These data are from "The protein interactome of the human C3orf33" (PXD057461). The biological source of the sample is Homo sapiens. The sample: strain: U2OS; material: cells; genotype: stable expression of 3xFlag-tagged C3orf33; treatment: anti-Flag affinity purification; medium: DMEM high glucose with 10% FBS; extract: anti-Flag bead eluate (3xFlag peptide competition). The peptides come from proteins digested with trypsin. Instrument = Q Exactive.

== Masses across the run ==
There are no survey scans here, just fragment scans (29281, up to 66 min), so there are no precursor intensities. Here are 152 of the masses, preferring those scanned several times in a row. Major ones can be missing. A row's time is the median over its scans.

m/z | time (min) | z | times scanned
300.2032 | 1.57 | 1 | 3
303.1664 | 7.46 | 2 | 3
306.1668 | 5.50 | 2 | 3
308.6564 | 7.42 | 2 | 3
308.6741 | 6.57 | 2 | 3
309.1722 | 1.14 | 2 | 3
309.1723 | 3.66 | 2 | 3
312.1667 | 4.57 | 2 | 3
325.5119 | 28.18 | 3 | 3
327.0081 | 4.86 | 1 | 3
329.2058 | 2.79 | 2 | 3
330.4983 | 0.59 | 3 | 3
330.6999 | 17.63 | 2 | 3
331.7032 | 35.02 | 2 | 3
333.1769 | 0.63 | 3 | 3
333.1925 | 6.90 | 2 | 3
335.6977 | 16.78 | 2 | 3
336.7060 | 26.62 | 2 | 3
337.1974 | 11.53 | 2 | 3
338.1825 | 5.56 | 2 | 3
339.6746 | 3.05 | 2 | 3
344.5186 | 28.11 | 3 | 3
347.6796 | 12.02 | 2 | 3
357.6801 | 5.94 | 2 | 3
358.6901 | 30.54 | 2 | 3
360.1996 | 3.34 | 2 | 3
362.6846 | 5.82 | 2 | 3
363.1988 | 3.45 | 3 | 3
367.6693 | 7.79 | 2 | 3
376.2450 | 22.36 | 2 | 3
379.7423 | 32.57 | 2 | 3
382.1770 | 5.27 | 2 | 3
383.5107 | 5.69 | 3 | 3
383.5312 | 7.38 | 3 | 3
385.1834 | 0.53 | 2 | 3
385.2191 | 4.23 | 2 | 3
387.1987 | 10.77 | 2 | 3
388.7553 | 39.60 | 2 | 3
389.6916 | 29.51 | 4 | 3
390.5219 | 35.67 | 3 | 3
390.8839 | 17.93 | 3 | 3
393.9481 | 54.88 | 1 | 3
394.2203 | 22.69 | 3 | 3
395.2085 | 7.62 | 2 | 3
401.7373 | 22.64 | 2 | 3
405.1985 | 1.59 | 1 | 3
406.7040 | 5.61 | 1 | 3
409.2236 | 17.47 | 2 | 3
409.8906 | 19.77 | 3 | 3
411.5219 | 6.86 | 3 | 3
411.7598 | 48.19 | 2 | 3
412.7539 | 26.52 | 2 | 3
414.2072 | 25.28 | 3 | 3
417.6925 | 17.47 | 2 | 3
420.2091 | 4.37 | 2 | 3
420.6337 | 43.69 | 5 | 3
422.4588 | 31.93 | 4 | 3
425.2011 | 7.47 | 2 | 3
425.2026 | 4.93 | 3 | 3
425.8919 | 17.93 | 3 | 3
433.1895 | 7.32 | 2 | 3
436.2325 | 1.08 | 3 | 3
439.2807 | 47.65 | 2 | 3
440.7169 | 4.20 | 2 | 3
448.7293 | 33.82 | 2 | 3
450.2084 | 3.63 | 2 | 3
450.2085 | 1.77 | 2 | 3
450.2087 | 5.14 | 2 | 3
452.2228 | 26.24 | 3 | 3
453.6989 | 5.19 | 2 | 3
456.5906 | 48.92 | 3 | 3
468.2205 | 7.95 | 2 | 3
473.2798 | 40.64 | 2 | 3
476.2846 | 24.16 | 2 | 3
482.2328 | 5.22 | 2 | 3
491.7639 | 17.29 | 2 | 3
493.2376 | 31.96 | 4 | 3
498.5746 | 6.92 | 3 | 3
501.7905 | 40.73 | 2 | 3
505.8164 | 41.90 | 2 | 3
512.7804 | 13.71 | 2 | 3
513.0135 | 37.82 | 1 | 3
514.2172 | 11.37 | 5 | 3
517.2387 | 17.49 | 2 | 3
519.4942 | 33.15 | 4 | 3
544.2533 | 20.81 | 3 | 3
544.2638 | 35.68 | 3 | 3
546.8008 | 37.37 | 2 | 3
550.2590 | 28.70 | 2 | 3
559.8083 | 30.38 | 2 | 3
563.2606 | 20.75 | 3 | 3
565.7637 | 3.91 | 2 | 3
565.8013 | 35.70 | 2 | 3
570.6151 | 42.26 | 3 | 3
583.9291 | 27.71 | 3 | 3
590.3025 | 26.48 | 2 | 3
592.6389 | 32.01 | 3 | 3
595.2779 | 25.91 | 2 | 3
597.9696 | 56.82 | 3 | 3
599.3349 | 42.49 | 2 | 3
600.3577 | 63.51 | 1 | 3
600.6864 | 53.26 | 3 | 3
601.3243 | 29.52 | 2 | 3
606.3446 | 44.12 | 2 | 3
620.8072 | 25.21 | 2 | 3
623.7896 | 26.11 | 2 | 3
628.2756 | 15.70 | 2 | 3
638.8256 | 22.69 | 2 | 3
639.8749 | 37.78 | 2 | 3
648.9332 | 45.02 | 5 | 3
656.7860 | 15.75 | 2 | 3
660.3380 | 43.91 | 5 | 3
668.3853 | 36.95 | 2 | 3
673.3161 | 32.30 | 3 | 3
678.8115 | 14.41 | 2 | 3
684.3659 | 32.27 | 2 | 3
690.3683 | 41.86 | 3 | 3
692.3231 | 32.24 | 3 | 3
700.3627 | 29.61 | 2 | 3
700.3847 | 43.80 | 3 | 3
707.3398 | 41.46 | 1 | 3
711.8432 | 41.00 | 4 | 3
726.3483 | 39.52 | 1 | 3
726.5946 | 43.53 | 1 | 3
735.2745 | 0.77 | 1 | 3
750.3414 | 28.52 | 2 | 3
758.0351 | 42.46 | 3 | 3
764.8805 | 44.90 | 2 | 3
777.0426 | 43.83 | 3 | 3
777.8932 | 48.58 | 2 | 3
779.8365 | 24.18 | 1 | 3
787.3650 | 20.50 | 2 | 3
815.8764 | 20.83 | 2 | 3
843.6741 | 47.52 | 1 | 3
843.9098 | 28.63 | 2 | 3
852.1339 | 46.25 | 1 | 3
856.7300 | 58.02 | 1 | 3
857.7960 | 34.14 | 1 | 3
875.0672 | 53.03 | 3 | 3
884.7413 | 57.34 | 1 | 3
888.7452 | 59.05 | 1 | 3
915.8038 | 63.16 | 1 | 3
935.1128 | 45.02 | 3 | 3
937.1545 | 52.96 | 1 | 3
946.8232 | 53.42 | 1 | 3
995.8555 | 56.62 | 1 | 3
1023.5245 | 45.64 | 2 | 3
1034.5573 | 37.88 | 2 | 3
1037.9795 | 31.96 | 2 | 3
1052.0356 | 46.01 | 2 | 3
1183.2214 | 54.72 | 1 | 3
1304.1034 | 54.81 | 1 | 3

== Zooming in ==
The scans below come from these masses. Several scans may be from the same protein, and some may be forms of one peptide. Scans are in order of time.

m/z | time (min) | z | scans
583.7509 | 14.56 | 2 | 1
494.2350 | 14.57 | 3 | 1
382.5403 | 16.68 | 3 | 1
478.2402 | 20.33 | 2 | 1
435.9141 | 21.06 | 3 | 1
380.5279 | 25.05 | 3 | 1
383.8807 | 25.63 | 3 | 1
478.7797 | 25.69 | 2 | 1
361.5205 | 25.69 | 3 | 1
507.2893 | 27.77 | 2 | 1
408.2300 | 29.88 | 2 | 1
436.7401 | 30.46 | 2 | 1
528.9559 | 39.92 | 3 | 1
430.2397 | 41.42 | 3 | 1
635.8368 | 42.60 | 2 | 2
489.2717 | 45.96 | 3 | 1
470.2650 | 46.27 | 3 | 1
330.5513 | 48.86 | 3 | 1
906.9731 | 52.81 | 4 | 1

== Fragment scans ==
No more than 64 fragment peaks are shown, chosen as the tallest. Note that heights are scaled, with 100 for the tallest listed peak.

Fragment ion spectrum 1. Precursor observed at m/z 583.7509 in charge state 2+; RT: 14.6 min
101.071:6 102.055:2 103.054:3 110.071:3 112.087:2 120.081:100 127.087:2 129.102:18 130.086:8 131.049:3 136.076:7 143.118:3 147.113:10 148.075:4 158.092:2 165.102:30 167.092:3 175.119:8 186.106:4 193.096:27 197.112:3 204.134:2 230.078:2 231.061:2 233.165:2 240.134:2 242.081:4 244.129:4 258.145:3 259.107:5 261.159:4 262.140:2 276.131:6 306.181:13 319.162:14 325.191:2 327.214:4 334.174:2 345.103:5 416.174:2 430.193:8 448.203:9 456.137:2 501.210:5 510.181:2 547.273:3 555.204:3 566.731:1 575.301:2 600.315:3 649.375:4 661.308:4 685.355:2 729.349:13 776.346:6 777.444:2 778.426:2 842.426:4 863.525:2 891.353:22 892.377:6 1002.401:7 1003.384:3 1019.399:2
Shortlist:
- FQDDNVEGDK [confident]
Protein: Nuclear pore complex protein Nup205 (NUP205, Q92621)
Assigned peaks:
120.081: F immonium
891.353: y8
129.102: y1-H2O
319.162: y3
147.113: y1
448.203: y4
430.193: y4-H2O
130.086: y1-NH3
1002.401: y9-NH3
101.071: Q immonium
776.346: y7
276.131: b2
345.103: DDN internal
259.107: b2-NH3
501.210: y9-H2O++
244.129: y2-H2O
661.308: y6
547.273: y5
230.078: DN internal
231.061: DD internal
262.140: y2
102.055: E immonium

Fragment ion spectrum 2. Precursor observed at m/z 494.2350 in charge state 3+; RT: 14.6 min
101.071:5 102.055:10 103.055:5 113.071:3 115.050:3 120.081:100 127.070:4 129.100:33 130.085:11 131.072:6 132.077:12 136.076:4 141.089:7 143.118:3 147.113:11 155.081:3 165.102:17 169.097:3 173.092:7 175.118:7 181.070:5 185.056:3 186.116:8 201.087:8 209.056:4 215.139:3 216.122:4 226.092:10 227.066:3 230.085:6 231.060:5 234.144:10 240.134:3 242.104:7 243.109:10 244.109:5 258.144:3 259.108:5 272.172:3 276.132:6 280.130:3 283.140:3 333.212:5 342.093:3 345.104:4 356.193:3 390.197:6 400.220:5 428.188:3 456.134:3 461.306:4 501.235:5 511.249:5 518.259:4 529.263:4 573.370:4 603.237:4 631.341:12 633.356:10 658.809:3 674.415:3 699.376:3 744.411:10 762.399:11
Compared with scan 1, this peptide measures about 314.20 Da heavier. Recurring here: that scan's b2 and y1. Shifted by that mass: that scan's y3 to 633.356 (y6 here), y4 to 762.399 (y7 here).
Shortlist:
- FQDDNVEGDKVSK [confident]
Protein: Nuclear pore complex protein Nup205 (NUP205, Q92621)
Assigned peaks:
120.081: F immonium
147.113: y1
762.399: y7
130.085: y1-NH3
234.144: y2
102.055: E immonium
633.356: y6
276.132: b2
333.212: y3
101.071: Q immonium
400.220: GDKV internal
259.108: b2-NH3
345.104: DDN internal
461.306: y4
Probably co-isolated: NQILQNEK/2 at m/z 493.77, with b2 243.109, b3 356.193, y3 390.197, y4 518.259, y5 631.341

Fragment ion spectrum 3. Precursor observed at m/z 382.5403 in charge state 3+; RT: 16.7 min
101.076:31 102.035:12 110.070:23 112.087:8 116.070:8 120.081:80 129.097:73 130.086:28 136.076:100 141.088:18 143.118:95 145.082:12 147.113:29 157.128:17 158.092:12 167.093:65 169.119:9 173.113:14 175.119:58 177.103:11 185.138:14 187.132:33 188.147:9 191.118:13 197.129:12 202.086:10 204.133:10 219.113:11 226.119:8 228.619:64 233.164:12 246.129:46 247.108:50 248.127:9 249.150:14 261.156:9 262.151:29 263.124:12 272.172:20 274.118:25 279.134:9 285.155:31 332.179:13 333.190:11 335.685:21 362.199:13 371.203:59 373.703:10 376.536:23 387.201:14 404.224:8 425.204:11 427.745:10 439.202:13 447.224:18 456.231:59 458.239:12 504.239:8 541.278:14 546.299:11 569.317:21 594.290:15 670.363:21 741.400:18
Shortlist:
- QYIATIH[Carbamidomethyl]SR [probable]
Protein: Nuclear pore complex protein Nup205 (NUP205, Q92621)
Assigned peaks:
136.076: Y immonium
228.619: y3++
456.231: y3
371.203: y6++
175.119: y1
262.151: y2
274.118: b2-H2O
376.536: parent-H2O+++
110.070: H immonium
335.685: y5++
569.317: y4
670.363: y5
741.400: y6
387.201: b3-H2O
362.199: y6-H2O++
439.202: y3-NH3
458.239: b4-H2O
158.092: y1-NH3
427.745: y7++
112.087: R-NH3 immonium

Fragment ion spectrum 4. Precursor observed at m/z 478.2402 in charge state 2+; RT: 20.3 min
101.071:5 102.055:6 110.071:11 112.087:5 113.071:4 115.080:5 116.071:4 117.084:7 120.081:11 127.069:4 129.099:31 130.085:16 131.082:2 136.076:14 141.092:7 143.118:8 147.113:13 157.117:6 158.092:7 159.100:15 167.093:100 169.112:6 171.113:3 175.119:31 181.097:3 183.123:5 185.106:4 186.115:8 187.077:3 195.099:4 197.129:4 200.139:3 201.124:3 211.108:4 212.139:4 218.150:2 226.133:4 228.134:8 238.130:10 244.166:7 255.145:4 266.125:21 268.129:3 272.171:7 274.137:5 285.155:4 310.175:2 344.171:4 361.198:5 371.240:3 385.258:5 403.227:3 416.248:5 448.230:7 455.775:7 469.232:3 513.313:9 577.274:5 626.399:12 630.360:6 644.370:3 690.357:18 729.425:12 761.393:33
Shortlist:
- [Carbamidomethyl]-HALESWR [possible]
- H[Carbamidomethyl]ALESWR [possible]
The site of the modification is ambiguous.
Protein: Nuclear pore complex protein Nup205 (NUP205, Q92621)
Assigned peaks for the first candidate:
167.093: a1
761.393: y6
175.119: y1
266.125: b2
690.357: y5
110.071: H immonium
238.130: a2
158.092: y1-NH3
448.230: y3
102.055: E immonium
361.198: y2
577.274: y4
112.087: R-NH3 immonium
344.171: y2-NH3
469.232: parent-H2O++

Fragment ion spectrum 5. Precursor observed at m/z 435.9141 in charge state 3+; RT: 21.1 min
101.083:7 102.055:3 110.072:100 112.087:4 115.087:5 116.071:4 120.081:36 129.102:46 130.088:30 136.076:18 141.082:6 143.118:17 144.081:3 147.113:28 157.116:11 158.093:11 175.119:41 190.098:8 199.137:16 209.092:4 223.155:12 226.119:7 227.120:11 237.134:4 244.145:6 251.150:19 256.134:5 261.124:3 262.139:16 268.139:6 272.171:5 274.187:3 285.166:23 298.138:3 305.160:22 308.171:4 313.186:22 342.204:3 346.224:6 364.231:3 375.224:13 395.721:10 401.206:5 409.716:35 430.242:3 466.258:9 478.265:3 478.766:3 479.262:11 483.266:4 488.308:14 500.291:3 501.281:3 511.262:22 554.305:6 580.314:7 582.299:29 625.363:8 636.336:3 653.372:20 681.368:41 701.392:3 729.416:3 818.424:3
Shortlist:
- RQPEAVHLLDK [confident]
Protein: Nuclear pore complex protein Nup205 (NUP205, Q92621)
Assigned peaks:
110.072: H immonium
129.102: y1-H2O
681.368: b6
409.716: b7++
130.088: y1-NH3
582.299: b5
147.113: y1
285.166: b2
313.186: y5++
511.262: b4
653.372: a6
251.150: HL internal
262.139: y2
488.308: y4
375.224: y3
223.155: HL-CO internal
479.262: HLLD internal
466.258: b8++
625.363: y5
226.119: QP internal
580.314: b10++
554.305: a5
268.139: b2-NH3
256.134: b4++
401.206: b7-NH3++
112.087: R-NH3 immonium
237.134: VH internal
483.266: a4
308.171: AVH internal
102.055: E immonium
342.204: LLD internal
818.424: b7
430.242: parent-NH3+++
364.231: HLL internal
298.138: PEA internal

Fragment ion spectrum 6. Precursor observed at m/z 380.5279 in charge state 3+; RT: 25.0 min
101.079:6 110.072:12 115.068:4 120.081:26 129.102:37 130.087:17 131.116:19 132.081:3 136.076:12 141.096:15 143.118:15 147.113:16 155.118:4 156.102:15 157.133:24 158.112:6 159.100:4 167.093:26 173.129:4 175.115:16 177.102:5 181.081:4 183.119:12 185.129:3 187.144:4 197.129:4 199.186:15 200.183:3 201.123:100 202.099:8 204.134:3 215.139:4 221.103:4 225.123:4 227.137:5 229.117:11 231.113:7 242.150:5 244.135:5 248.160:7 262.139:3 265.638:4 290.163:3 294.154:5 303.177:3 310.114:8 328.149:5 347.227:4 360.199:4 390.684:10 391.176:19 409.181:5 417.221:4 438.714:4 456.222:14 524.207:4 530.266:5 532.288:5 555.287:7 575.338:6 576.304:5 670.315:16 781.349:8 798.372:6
Shortlist:
- DILQDVH[Carbamidomethyl]DK [likely]
Protein: Nuclear pore complex protein Nup205 (NUP205, Q92621), if the peptide is right
Assigned peaks:
201.123: a2
129.102: y1-H2O
391.176: y6-NH3++
130.087: y1-NH3
670.315: y5
147.113: y1
456.222: y3
110.072: H immonium
229.117: b2
390.684: y6-H2O++
781.349: y6-NH3
555.287: y4
798.372: y6
409.181: DVH[Carbamidomethyl] internal
524.207: DVH[Carbamidomethyl]D internal
262.139: y2

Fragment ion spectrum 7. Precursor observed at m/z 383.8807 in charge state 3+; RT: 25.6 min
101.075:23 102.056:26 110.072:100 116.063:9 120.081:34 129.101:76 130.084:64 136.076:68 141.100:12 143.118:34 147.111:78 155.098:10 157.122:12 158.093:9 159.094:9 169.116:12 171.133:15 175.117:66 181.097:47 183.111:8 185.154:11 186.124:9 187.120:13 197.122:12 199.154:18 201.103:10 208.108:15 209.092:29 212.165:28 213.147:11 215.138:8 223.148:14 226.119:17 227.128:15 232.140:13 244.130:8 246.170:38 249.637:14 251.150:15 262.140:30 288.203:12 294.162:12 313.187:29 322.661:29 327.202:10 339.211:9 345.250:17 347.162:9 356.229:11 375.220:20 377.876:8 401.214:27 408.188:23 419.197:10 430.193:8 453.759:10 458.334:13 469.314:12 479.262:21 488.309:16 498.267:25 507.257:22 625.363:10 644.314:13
Compared with scan 5, this peptide measures about 156.10 Da lighter. Recurring here: scan 5's y1, y2, y3, y4, y5 and y5++.
Shortlist:
- QPEAVHLLDK [confident]
Protein: Nuclear pore complex protein Nup205 (NUP205, Q92621)
Assigned peaks:
110.072: H immonium
147.111: y1
129.101: y1-H2O
130.084: y1-NH3
262.140: y2
209.092: b2-NH3
322.661: b6-H2O++
313.187: y5++
102.056: E immonium
408.188: b4-H2O
507.257: b5-H2O
479.262: HLLD internal
375.220: y3
226.119: b2
488.309: y4
208.108: b2-H2O
644.314: b6-H2O
625.363: y5
453.759: y8-H2O++
244.130: y2-H2O
377.876: parent-H2O+++

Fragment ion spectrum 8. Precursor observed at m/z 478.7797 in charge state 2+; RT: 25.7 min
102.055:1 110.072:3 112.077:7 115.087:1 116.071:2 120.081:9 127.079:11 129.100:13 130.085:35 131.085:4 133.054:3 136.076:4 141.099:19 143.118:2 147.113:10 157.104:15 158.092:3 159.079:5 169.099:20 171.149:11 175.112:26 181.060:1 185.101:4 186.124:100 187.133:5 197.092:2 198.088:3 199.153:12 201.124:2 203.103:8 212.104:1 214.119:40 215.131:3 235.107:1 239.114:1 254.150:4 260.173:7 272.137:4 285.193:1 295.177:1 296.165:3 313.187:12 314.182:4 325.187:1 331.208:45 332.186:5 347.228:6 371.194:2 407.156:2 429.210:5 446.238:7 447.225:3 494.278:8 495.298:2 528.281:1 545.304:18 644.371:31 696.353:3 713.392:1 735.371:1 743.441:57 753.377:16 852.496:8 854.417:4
Shortlist:
- NVVVVDGVR [confident]
Protein: Trifunctional enzyme subunit beta, mitochondrial (HADHB, P55084)
Assigned peaks:
186.124: a2
743.441: y7
331.208: y3
214.119: b2
644.371: y6
545.304: y5
313.187: b3
446.238: y4
429.210: y4-NH3
314.182: y3-NH3
158.092: y1-NH3
371.194: VVDG internal
197.092: b2-NH3
295.177: b3-H2O
285.193: a3
528.281: y5-NH3

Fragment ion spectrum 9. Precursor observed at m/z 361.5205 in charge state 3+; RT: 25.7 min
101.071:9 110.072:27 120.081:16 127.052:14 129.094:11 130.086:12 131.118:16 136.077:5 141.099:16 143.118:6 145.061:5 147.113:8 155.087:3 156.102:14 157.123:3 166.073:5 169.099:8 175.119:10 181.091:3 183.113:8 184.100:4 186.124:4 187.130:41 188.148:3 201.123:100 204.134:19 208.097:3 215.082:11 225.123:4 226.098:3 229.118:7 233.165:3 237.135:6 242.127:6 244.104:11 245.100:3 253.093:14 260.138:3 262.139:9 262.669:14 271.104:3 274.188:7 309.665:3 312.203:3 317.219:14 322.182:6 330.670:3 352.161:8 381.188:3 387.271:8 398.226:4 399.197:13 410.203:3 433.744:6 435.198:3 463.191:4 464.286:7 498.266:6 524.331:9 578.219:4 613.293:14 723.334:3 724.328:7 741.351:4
Shortlist:
- DILQDVHDK [confident]
Protein: Nuclear pore complex protein Nup205 (NUP205, Q92621)
Assigned peaks:
201.123: a2
110.072: H immonium
613.293: y5
399.197: y3
130.086: y1-NH3
101.071: Q immonium
262.139: y2
147.113: y1
352.161: DVH internal
724.328: y6-NH3
229.118: b2
498.266: y4
741.351: y6
723.334: y6-H2O
381.188: y3-H2O

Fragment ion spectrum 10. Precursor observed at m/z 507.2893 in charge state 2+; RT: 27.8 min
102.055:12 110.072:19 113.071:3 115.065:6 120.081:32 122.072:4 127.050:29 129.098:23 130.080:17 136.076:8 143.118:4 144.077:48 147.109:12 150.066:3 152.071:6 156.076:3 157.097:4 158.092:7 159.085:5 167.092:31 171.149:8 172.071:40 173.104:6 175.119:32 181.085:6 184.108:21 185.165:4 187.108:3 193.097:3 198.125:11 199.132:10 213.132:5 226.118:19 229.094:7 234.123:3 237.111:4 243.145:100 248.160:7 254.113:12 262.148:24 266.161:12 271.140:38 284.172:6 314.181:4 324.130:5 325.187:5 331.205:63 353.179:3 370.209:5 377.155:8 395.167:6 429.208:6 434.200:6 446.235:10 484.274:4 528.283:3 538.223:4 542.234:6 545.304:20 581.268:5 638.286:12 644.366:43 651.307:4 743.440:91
Relative to scan 8, this peptide measures about 57.02 Da heavier. The peaks in common include that scan's y3, y4, y5, y6 and y7. Shifted by that mass: that scan's b2 to 271.140, b3 to 370.209.
Shortlist:
- [Carbamidomethyl]-NVVVVDGVR [probable]
Protein: Trifunctional enzyme subunit beta, mitochondrial (HADHB, P55084)
Assigned peaks:
243.145: a2
743.440: y7
331.205: y3
144.077: a1
644.366: y6
172.071: b1
271.140: b2
175.119: y1
545.304: y5
254.113: b2-NH3
446.235: y4
158.092: y1-NH3
429.208: y4-NH3
370.209: b3
314.181: y3-NH3
157.097: GV internal
353.179: b3-NH3
528.283: y5-NH3

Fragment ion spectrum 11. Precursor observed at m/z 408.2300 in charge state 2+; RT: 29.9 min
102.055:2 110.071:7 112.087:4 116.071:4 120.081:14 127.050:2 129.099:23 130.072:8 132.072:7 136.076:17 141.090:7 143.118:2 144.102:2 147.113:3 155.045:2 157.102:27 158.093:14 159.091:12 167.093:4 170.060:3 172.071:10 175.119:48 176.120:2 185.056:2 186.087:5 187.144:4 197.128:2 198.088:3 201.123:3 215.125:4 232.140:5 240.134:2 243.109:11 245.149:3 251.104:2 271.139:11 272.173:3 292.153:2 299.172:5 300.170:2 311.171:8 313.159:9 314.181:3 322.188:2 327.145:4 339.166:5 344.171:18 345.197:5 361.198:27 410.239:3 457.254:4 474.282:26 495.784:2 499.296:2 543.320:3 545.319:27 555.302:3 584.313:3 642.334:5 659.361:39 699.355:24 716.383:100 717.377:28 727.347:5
Shortlist:
- VGNALWR [confident]
Protein: Nuclear pore complex protein Nup205 (NUP205, Q92621)
Assigned peaks:
716.383: y6
175.119: y1
659.361: y5
361.198: y2
545.319: y4
474.282: y3
699.355: y6-NH3
344.171: y2-NH3
158.093: y1-NH3
159.091: W immonium
271.139: b3
243.109: GNA internal
172.071: GN internal
642.334: y5-NH3
186.087: NA internal
299.172: NAL internal
112.087: R-NH3 immonium
457.254: y3-NH3
272.173: LW-CO internal
300.170: LW internal
176.120: y1 isotope

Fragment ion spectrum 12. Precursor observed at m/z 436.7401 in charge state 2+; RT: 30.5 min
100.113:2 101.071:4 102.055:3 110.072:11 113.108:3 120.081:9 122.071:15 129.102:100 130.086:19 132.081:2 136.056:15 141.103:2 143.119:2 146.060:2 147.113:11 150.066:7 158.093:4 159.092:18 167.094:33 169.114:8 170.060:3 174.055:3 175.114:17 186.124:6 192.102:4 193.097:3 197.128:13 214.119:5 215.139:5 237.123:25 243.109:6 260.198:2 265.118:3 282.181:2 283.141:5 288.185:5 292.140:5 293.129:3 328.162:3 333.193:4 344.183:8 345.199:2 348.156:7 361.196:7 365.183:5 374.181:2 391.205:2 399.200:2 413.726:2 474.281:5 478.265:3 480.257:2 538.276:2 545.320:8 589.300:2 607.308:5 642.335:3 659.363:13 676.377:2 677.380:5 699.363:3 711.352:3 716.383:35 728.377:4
Compared with scan 11, the neutral mass is about 57.02 Da heavier. Shared peaks include scan 11's y2, y3, y4, y5 and y6. Moved by the same mass: scan 11's b3 to 328.162.
Shortlist:
- [Carbamidomethyl]-VGNALWR [probable]
Protein: Nuclear pore complex protein Nup205 (NUP205, Q92621)
Assigned peaks:
129.102: a1
716.383: y6
159.092: W immonium
659.363: y5
545.320: y4
361.196: y2
243.109: GNA internal
186.124: a2
214.119: b2
474.281: y3
158.093: y1-NH3
328.162: b3
699.363: y6-NH3
642.335: y5-NH3
399.200: b4

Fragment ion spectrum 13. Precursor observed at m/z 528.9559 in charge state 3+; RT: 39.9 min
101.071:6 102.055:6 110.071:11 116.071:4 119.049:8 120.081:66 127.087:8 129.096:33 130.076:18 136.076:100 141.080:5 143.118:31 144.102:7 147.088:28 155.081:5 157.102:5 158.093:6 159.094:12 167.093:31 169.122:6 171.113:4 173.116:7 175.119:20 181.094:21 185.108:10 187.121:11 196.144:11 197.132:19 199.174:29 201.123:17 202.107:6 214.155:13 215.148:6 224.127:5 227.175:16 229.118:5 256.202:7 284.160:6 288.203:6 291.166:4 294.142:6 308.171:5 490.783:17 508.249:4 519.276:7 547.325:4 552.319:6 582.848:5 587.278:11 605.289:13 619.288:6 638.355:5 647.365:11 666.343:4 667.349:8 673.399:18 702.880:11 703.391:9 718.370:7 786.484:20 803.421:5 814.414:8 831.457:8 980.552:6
Shortlist:
- YQEALH[Carbamidomethyl]LGSQLLR [probable]
Protein: 26S proteasome non-ATPase regulatory subunit 11 (PSMD11, O00231)
Assigned peaks:
136.076: Y immonium
786.484: y7
175.119: y1
673.399: y6
490.783: y8++
605.289: b5
110.071: H immonium
587.278: b5-H2O
702.880: y12-NH3++
647.365: y11++
101.071: Q immonium
980.552: y8
288.203: y2
158.093: y1-NH3
102.055: E immonium
582.848: y10++
638.355: y11-H2O++
547.325: y9++
508.249: EALH[Carbamidomethyl] internal

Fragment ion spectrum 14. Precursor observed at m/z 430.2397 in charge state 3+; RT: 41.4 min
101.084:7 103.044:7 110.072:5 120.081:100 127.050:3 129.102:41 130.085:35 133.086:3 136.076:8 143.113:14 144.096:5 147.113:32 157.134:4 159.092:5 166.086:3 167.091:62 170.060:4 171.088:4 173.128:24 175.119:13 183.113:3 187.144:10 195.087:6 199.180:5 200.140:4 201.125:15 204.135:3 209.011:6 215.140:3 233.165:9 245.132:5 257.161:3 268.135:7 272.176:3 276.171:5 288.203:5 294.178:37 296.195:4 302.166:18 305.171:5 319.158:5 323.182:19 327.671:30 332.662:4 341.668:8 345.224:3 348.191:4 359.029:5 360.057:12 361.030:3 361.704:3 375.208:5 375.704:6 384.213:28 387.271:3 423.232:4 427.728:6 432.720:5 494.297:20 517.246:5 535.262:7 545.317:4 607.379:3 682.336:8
Shortlist:
- H[Carbamidomethyl]KPDFISLFK [possible]
- [Carbamidomethyl]-HKPDFISLFK [possible]
The site of the modification is ambiguous.
Protein: Nuclear pore complex protein Nup205 (NUP205, Q92621)
Assigned peaks for the first candidate:
120.081: F immonium
167.091: a1
129.102: y1-H2O
294.178: y2
130.085: y1-NH3
147.113: y1
494.297: y4
323.182: b2
341.668: b5++
682.336: b5
268.135: b4++
535.262: b4
517.246: b4-H2O
432.720: b7-H2O++
110.072: H immonium
276.171: y2-H2O
305.171: b2-H2O
332.662: b5-H2O++
348.191: FIS internal
204.135: y3++
607.379: y5

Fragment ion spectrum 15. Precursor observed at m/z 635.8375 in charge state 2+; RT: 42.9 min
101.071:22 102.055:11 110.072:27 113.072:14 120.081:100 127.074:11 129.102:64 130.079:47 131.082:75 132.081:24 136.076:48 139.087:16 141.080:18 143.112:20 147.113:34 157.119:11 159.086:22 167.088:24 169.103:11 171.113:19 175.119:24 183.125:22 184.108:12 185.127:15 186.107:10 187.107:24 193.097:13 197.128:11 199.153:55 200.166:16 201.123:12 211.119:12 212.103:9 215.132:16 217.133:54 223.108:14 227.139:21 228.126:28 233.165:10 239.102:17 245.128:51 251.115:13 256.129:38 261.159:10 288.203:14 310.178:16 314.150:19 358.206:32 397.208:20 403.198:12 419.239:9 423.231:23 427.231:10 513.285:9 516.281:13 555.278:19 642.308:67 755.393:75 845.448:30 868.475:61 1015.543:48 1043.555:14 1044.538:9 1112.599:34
Shortlist:
- [Carbamidomethyl]-TPFLLSGTSYK [likely]
Protein: Trifunctional enzyme subunit beta, mitochondrial (HADHB, P55084), if the peptide is right
Assigned peaks:
120.081: F immonium
131.082: a1
755.393: y7
642.308: y6
129.102: y1-H2O
868.475: y8
136.076: Y immonium
1015.543: y9
256.129: b2
147.113: y1
1112.599: y10
397.208: y3
555.278: y5
310.178: y2
516.281: b4
403.198: b3

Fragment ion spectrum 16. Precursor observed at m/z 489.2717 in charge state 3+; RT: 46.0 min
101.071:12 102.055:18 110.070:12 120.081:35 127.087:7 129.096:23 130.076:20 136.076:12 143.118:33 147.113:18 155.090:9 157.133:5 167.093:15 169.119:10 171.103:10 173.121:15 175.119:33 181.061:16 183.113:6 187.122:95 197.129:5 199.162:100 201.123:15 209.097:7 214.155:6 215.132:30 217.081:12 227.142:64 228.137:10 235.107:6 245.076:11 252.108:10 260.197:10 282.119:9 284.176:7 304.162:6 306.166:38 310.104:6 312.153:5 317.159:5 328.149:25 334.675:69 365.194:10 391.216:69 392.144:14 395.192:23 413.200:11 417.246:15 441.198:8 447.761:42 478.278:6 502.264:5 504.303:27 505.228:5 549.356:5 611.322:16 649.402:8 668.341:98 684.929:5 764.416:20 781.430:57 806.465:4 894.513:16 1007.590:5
Shortlist:
- EDTLLLIGH[Carbamidomethyl]LER [probable]
Protein: Nuclear pore complex protein Nup205 (NUP205, Q92621)
Assigned peaks:
668.341: y5
334.675: y5++
391.216: y6++
781.430: y6
447.761: y7++
306.166: y4++
175.119: y1
504.303: y8++
102.055: a1
611.322: y4
894.513: y7
417.246: y3
217.081: a2
110.070: H immonium
245.076: b2
365.194: IGH[Carbamidomethyl] internal
252.108: GH[Carbamidomethyl] internal
441.198: b4-H2O
478.278: LIGH[Carbamidomethyl] internal
304.162: y2
1007.590: y8

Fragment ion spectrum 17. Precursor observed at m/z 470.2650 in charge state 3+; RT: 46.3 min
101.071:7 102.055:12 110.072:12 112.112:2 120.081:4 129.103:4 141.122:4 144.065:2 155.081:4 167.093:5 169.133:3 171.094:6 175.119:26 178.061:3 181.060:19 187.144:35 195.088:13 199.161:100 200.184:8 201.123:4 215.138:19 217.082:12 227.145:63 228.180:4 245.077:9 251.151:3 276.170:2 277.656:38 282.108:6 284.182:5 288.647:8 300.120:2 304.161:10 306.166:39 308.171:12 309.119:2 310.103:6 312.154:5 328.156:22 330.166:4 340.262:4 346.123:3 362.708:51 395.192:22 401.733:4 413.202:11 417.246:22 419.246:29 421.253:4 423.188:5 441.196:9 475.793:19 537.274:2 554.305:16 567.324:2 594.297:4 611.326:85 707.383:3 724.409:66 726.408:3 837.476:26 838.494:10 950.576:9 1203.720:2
Against scan 16, this peptide measures about 57.02 Da lighter. Shared peaks include scan 16's b2, y1, y2 and y3. Shifted by that mass, divided by the ion's charge: scan 16's y4 to 554.305, y4++ to 277.656, y5 to 611.326, y5++ to 306.166, y6 to 724.409.
Shortlist:
- EDTLLLIGHLER [confident]
Protein: Nuclear pore complex protein Nup205 (NUP205, Q92621)
Assigned peaks:
611.326: y5
724.409: y6
362.708: y6++
306.166: y5++
277.656: y4++
187.144: TL-CO internal
419.246: y7++
175.119: y1
837.476: b8-H2O
417.246: y3
475.793: y8++
215.138: TL internal
554.305: y4
195.088: GH internal
110.072: H immonium
102.055: a1
217.082: a2
308.171: IGH internal
304.161: y2
950.576: y8
245.077: b2
441.196: b4-H2O
167.093: GH-CO internal
312.154: DTL-H2O internal
594.297: y5-NH3
421.253: LIGH internal
330.166: DTL internal
340.262: LLL internal
251.151: HL internal
346.123: b3
707.383: y6-NH3
537.274: y4-NH3

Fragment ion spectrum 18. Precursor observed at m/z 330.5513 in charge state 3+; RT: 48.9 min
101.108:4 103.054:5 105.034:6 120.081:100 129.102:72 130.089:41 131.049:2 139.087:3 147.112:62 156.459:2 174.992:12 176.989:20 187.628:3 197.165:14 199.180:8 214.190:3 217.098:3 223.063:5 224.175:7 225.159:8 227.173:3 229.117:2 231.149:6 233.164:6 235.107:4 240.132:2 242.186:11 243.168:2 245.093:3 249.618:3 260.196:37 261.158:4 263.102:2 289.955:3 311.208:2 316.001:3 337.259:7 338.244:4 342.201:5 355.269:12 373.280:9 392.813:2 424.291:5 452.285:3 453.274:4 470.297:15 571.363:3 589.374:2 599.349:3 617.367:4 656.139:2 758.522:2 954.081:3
Shortlist:
- KLLDFILK [probable]
- KLLDFLIK [unlikely]
I/L variants: identical fragment masses.
Protein: Nuclear pore complex protein Nup205 (NUP205, Q92621) (or a close relative)
Assigned peaks for the first candidate:
120.081: F immonium
129.102: y1-H2O
147.112: y1
130.089: y1-NH3
260.196: y2
470.297: b4
355.269: b3
242.186: b2
373.280: y3
199.180: LL-CO internal
225.159: b2-NH3
337.259: b3-H2O
224.175: b2-H2O
233.164: FI-CO internal
342.201: LLD internal
453.274: b4-NH3
617.367: b5
235.107: DF-CO internal
338.244: b3-NH3
101.108: a1
261.158: FI internal
214.190: a2
227.173: LL internal
452.285: b4-H2O
599.349: b5-H2O
589.374: a5
243.168: y2-NH3
263.102: DF internal
229.117: LD internal

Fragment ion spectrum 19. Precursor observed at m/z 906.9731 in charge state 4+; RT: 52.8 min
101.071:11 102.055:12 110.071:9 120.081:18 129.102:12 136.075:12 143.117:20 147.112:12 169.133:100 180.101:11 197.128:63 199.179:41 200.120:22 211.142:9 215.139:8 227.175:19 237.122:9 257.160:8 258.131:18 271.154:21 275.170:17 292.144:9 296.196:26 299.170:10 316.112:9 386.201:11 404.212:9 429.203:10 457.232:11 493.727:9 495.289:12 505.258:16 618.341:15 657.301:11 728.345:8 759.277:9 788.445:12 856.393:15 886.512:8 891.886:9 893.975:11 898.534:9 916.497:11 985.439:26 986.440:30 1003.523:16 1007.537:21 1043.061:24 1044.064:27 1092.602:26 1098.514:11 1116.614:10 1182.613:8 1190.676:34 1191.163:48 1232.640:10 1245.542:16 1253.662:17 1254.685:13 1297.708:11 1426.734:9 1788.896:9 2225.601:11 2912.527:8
Shortlist:
- ILDDEAAQELM[Oxidation]PVVAGAVFTLTAHLSQAVLTEQK [confident]
Protein: Nuclear pore complex protein Nup205 (NUP205, Q92621)
Assigned peaks:
169.133: PV-CO internal
197.128: PV internal
199.179: a2
1190.676: y23++
986.440: b9 isotope
985.439: b9
296.196: PVV internal
1092.602: y21++
1043.061: y20++
1007.537: y19++
227.175: b2
120.081: F immonium
275.170: y2
1253.662: y11
505.258: y4
1245.542: b11
1003.523: y9
618.341: y5
856.393: b8
129.102: y1-H2O
102.055: E immonium
147.112: y1
788.445: y7
495.289: PVVAGA internal
657.301: b6
386.201: y3-H2O
893.975: y16++
1098.514: b10
457.232: b4
101.071: Q immonium
916.497: y8
299.170: QAV internal
1116.614: y10
110.071: H immonium
316.112: DEA internal
404.212: y3
215.139: TL internal
728.345: b7
257.160: y2-H2O

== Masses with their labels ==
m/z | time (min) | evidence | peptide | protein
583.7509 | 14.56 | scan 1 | FQDDNVEGDK | NUP205
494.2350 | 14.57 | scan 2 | FQDDNVEGDKVSK | NUP205
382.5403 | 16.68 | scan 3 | QYIATIH[Carbamidomethyl]SR | NUP205
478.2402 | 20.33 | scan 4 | [Carbamidomethyl]-HALESWR (site uncertain) | NUP205
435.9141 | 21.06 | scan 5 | RQPEAVHLLDK | NUP205
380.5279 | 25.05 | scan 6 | DILQDVH[Carbamidomethyl]DK (uncertain) | NUP205, if the peptide is right
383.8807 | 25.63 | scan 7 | QPEAVHLLDK | NUP205
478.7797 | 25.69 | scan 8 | NVVVVDGVR | HADHB
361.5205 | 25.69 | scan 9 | DILQDVHDK | NUP205
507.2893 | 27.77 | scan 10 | [Carbamidomethyl]-NVVVVDGVR | HADHB
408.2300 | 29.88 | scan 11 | VGNALWR | NUP205
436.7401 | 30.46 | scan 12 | [Carbamidomethyl]-VGNALWR | NUP205
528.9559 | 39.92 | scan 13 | YQEALH[Carbamidomethyl]LGSQLLR | PSMD11
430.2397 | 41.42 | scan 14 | H[Carbamidomethyl]KPDFISLFK (site uncertain) | NUP205
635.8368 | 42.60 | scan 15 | [Carbamidomethyl]-TPFLLSGTSYK (uncertain) | HADHB, if the peptide is right
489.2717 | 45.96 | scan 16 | EDTLLLIGH[Carbamidomethyl]LER | NUP205
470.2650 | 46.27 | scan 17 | EDTLLLIGHLER | NUP205
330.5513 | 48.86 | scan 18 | KLLDFILK | NUP205 (or a close relative)
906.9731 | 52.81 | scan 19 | ILDDEAAQELM[Oxidation]PVVAGAVFTLTAHLSQAVLTEQK | NUP205

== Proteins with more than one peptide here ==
- Scans 1, 2, 3, 4, 5, 7, 9, 11, 12, 14, 16, 17, 18 and 19: 12 peptides of Nuclear pore complex protein Nup205 (NUP205, Q92621). These scans cover residues 24-41, 46-55, 244-255, 305-313, 1281-1287, 1313-1355, 1402-1409 and 1733-1745 of its 2012 residues. 1 of the peptides could also come from a close relative. Scan 6 may belong here too.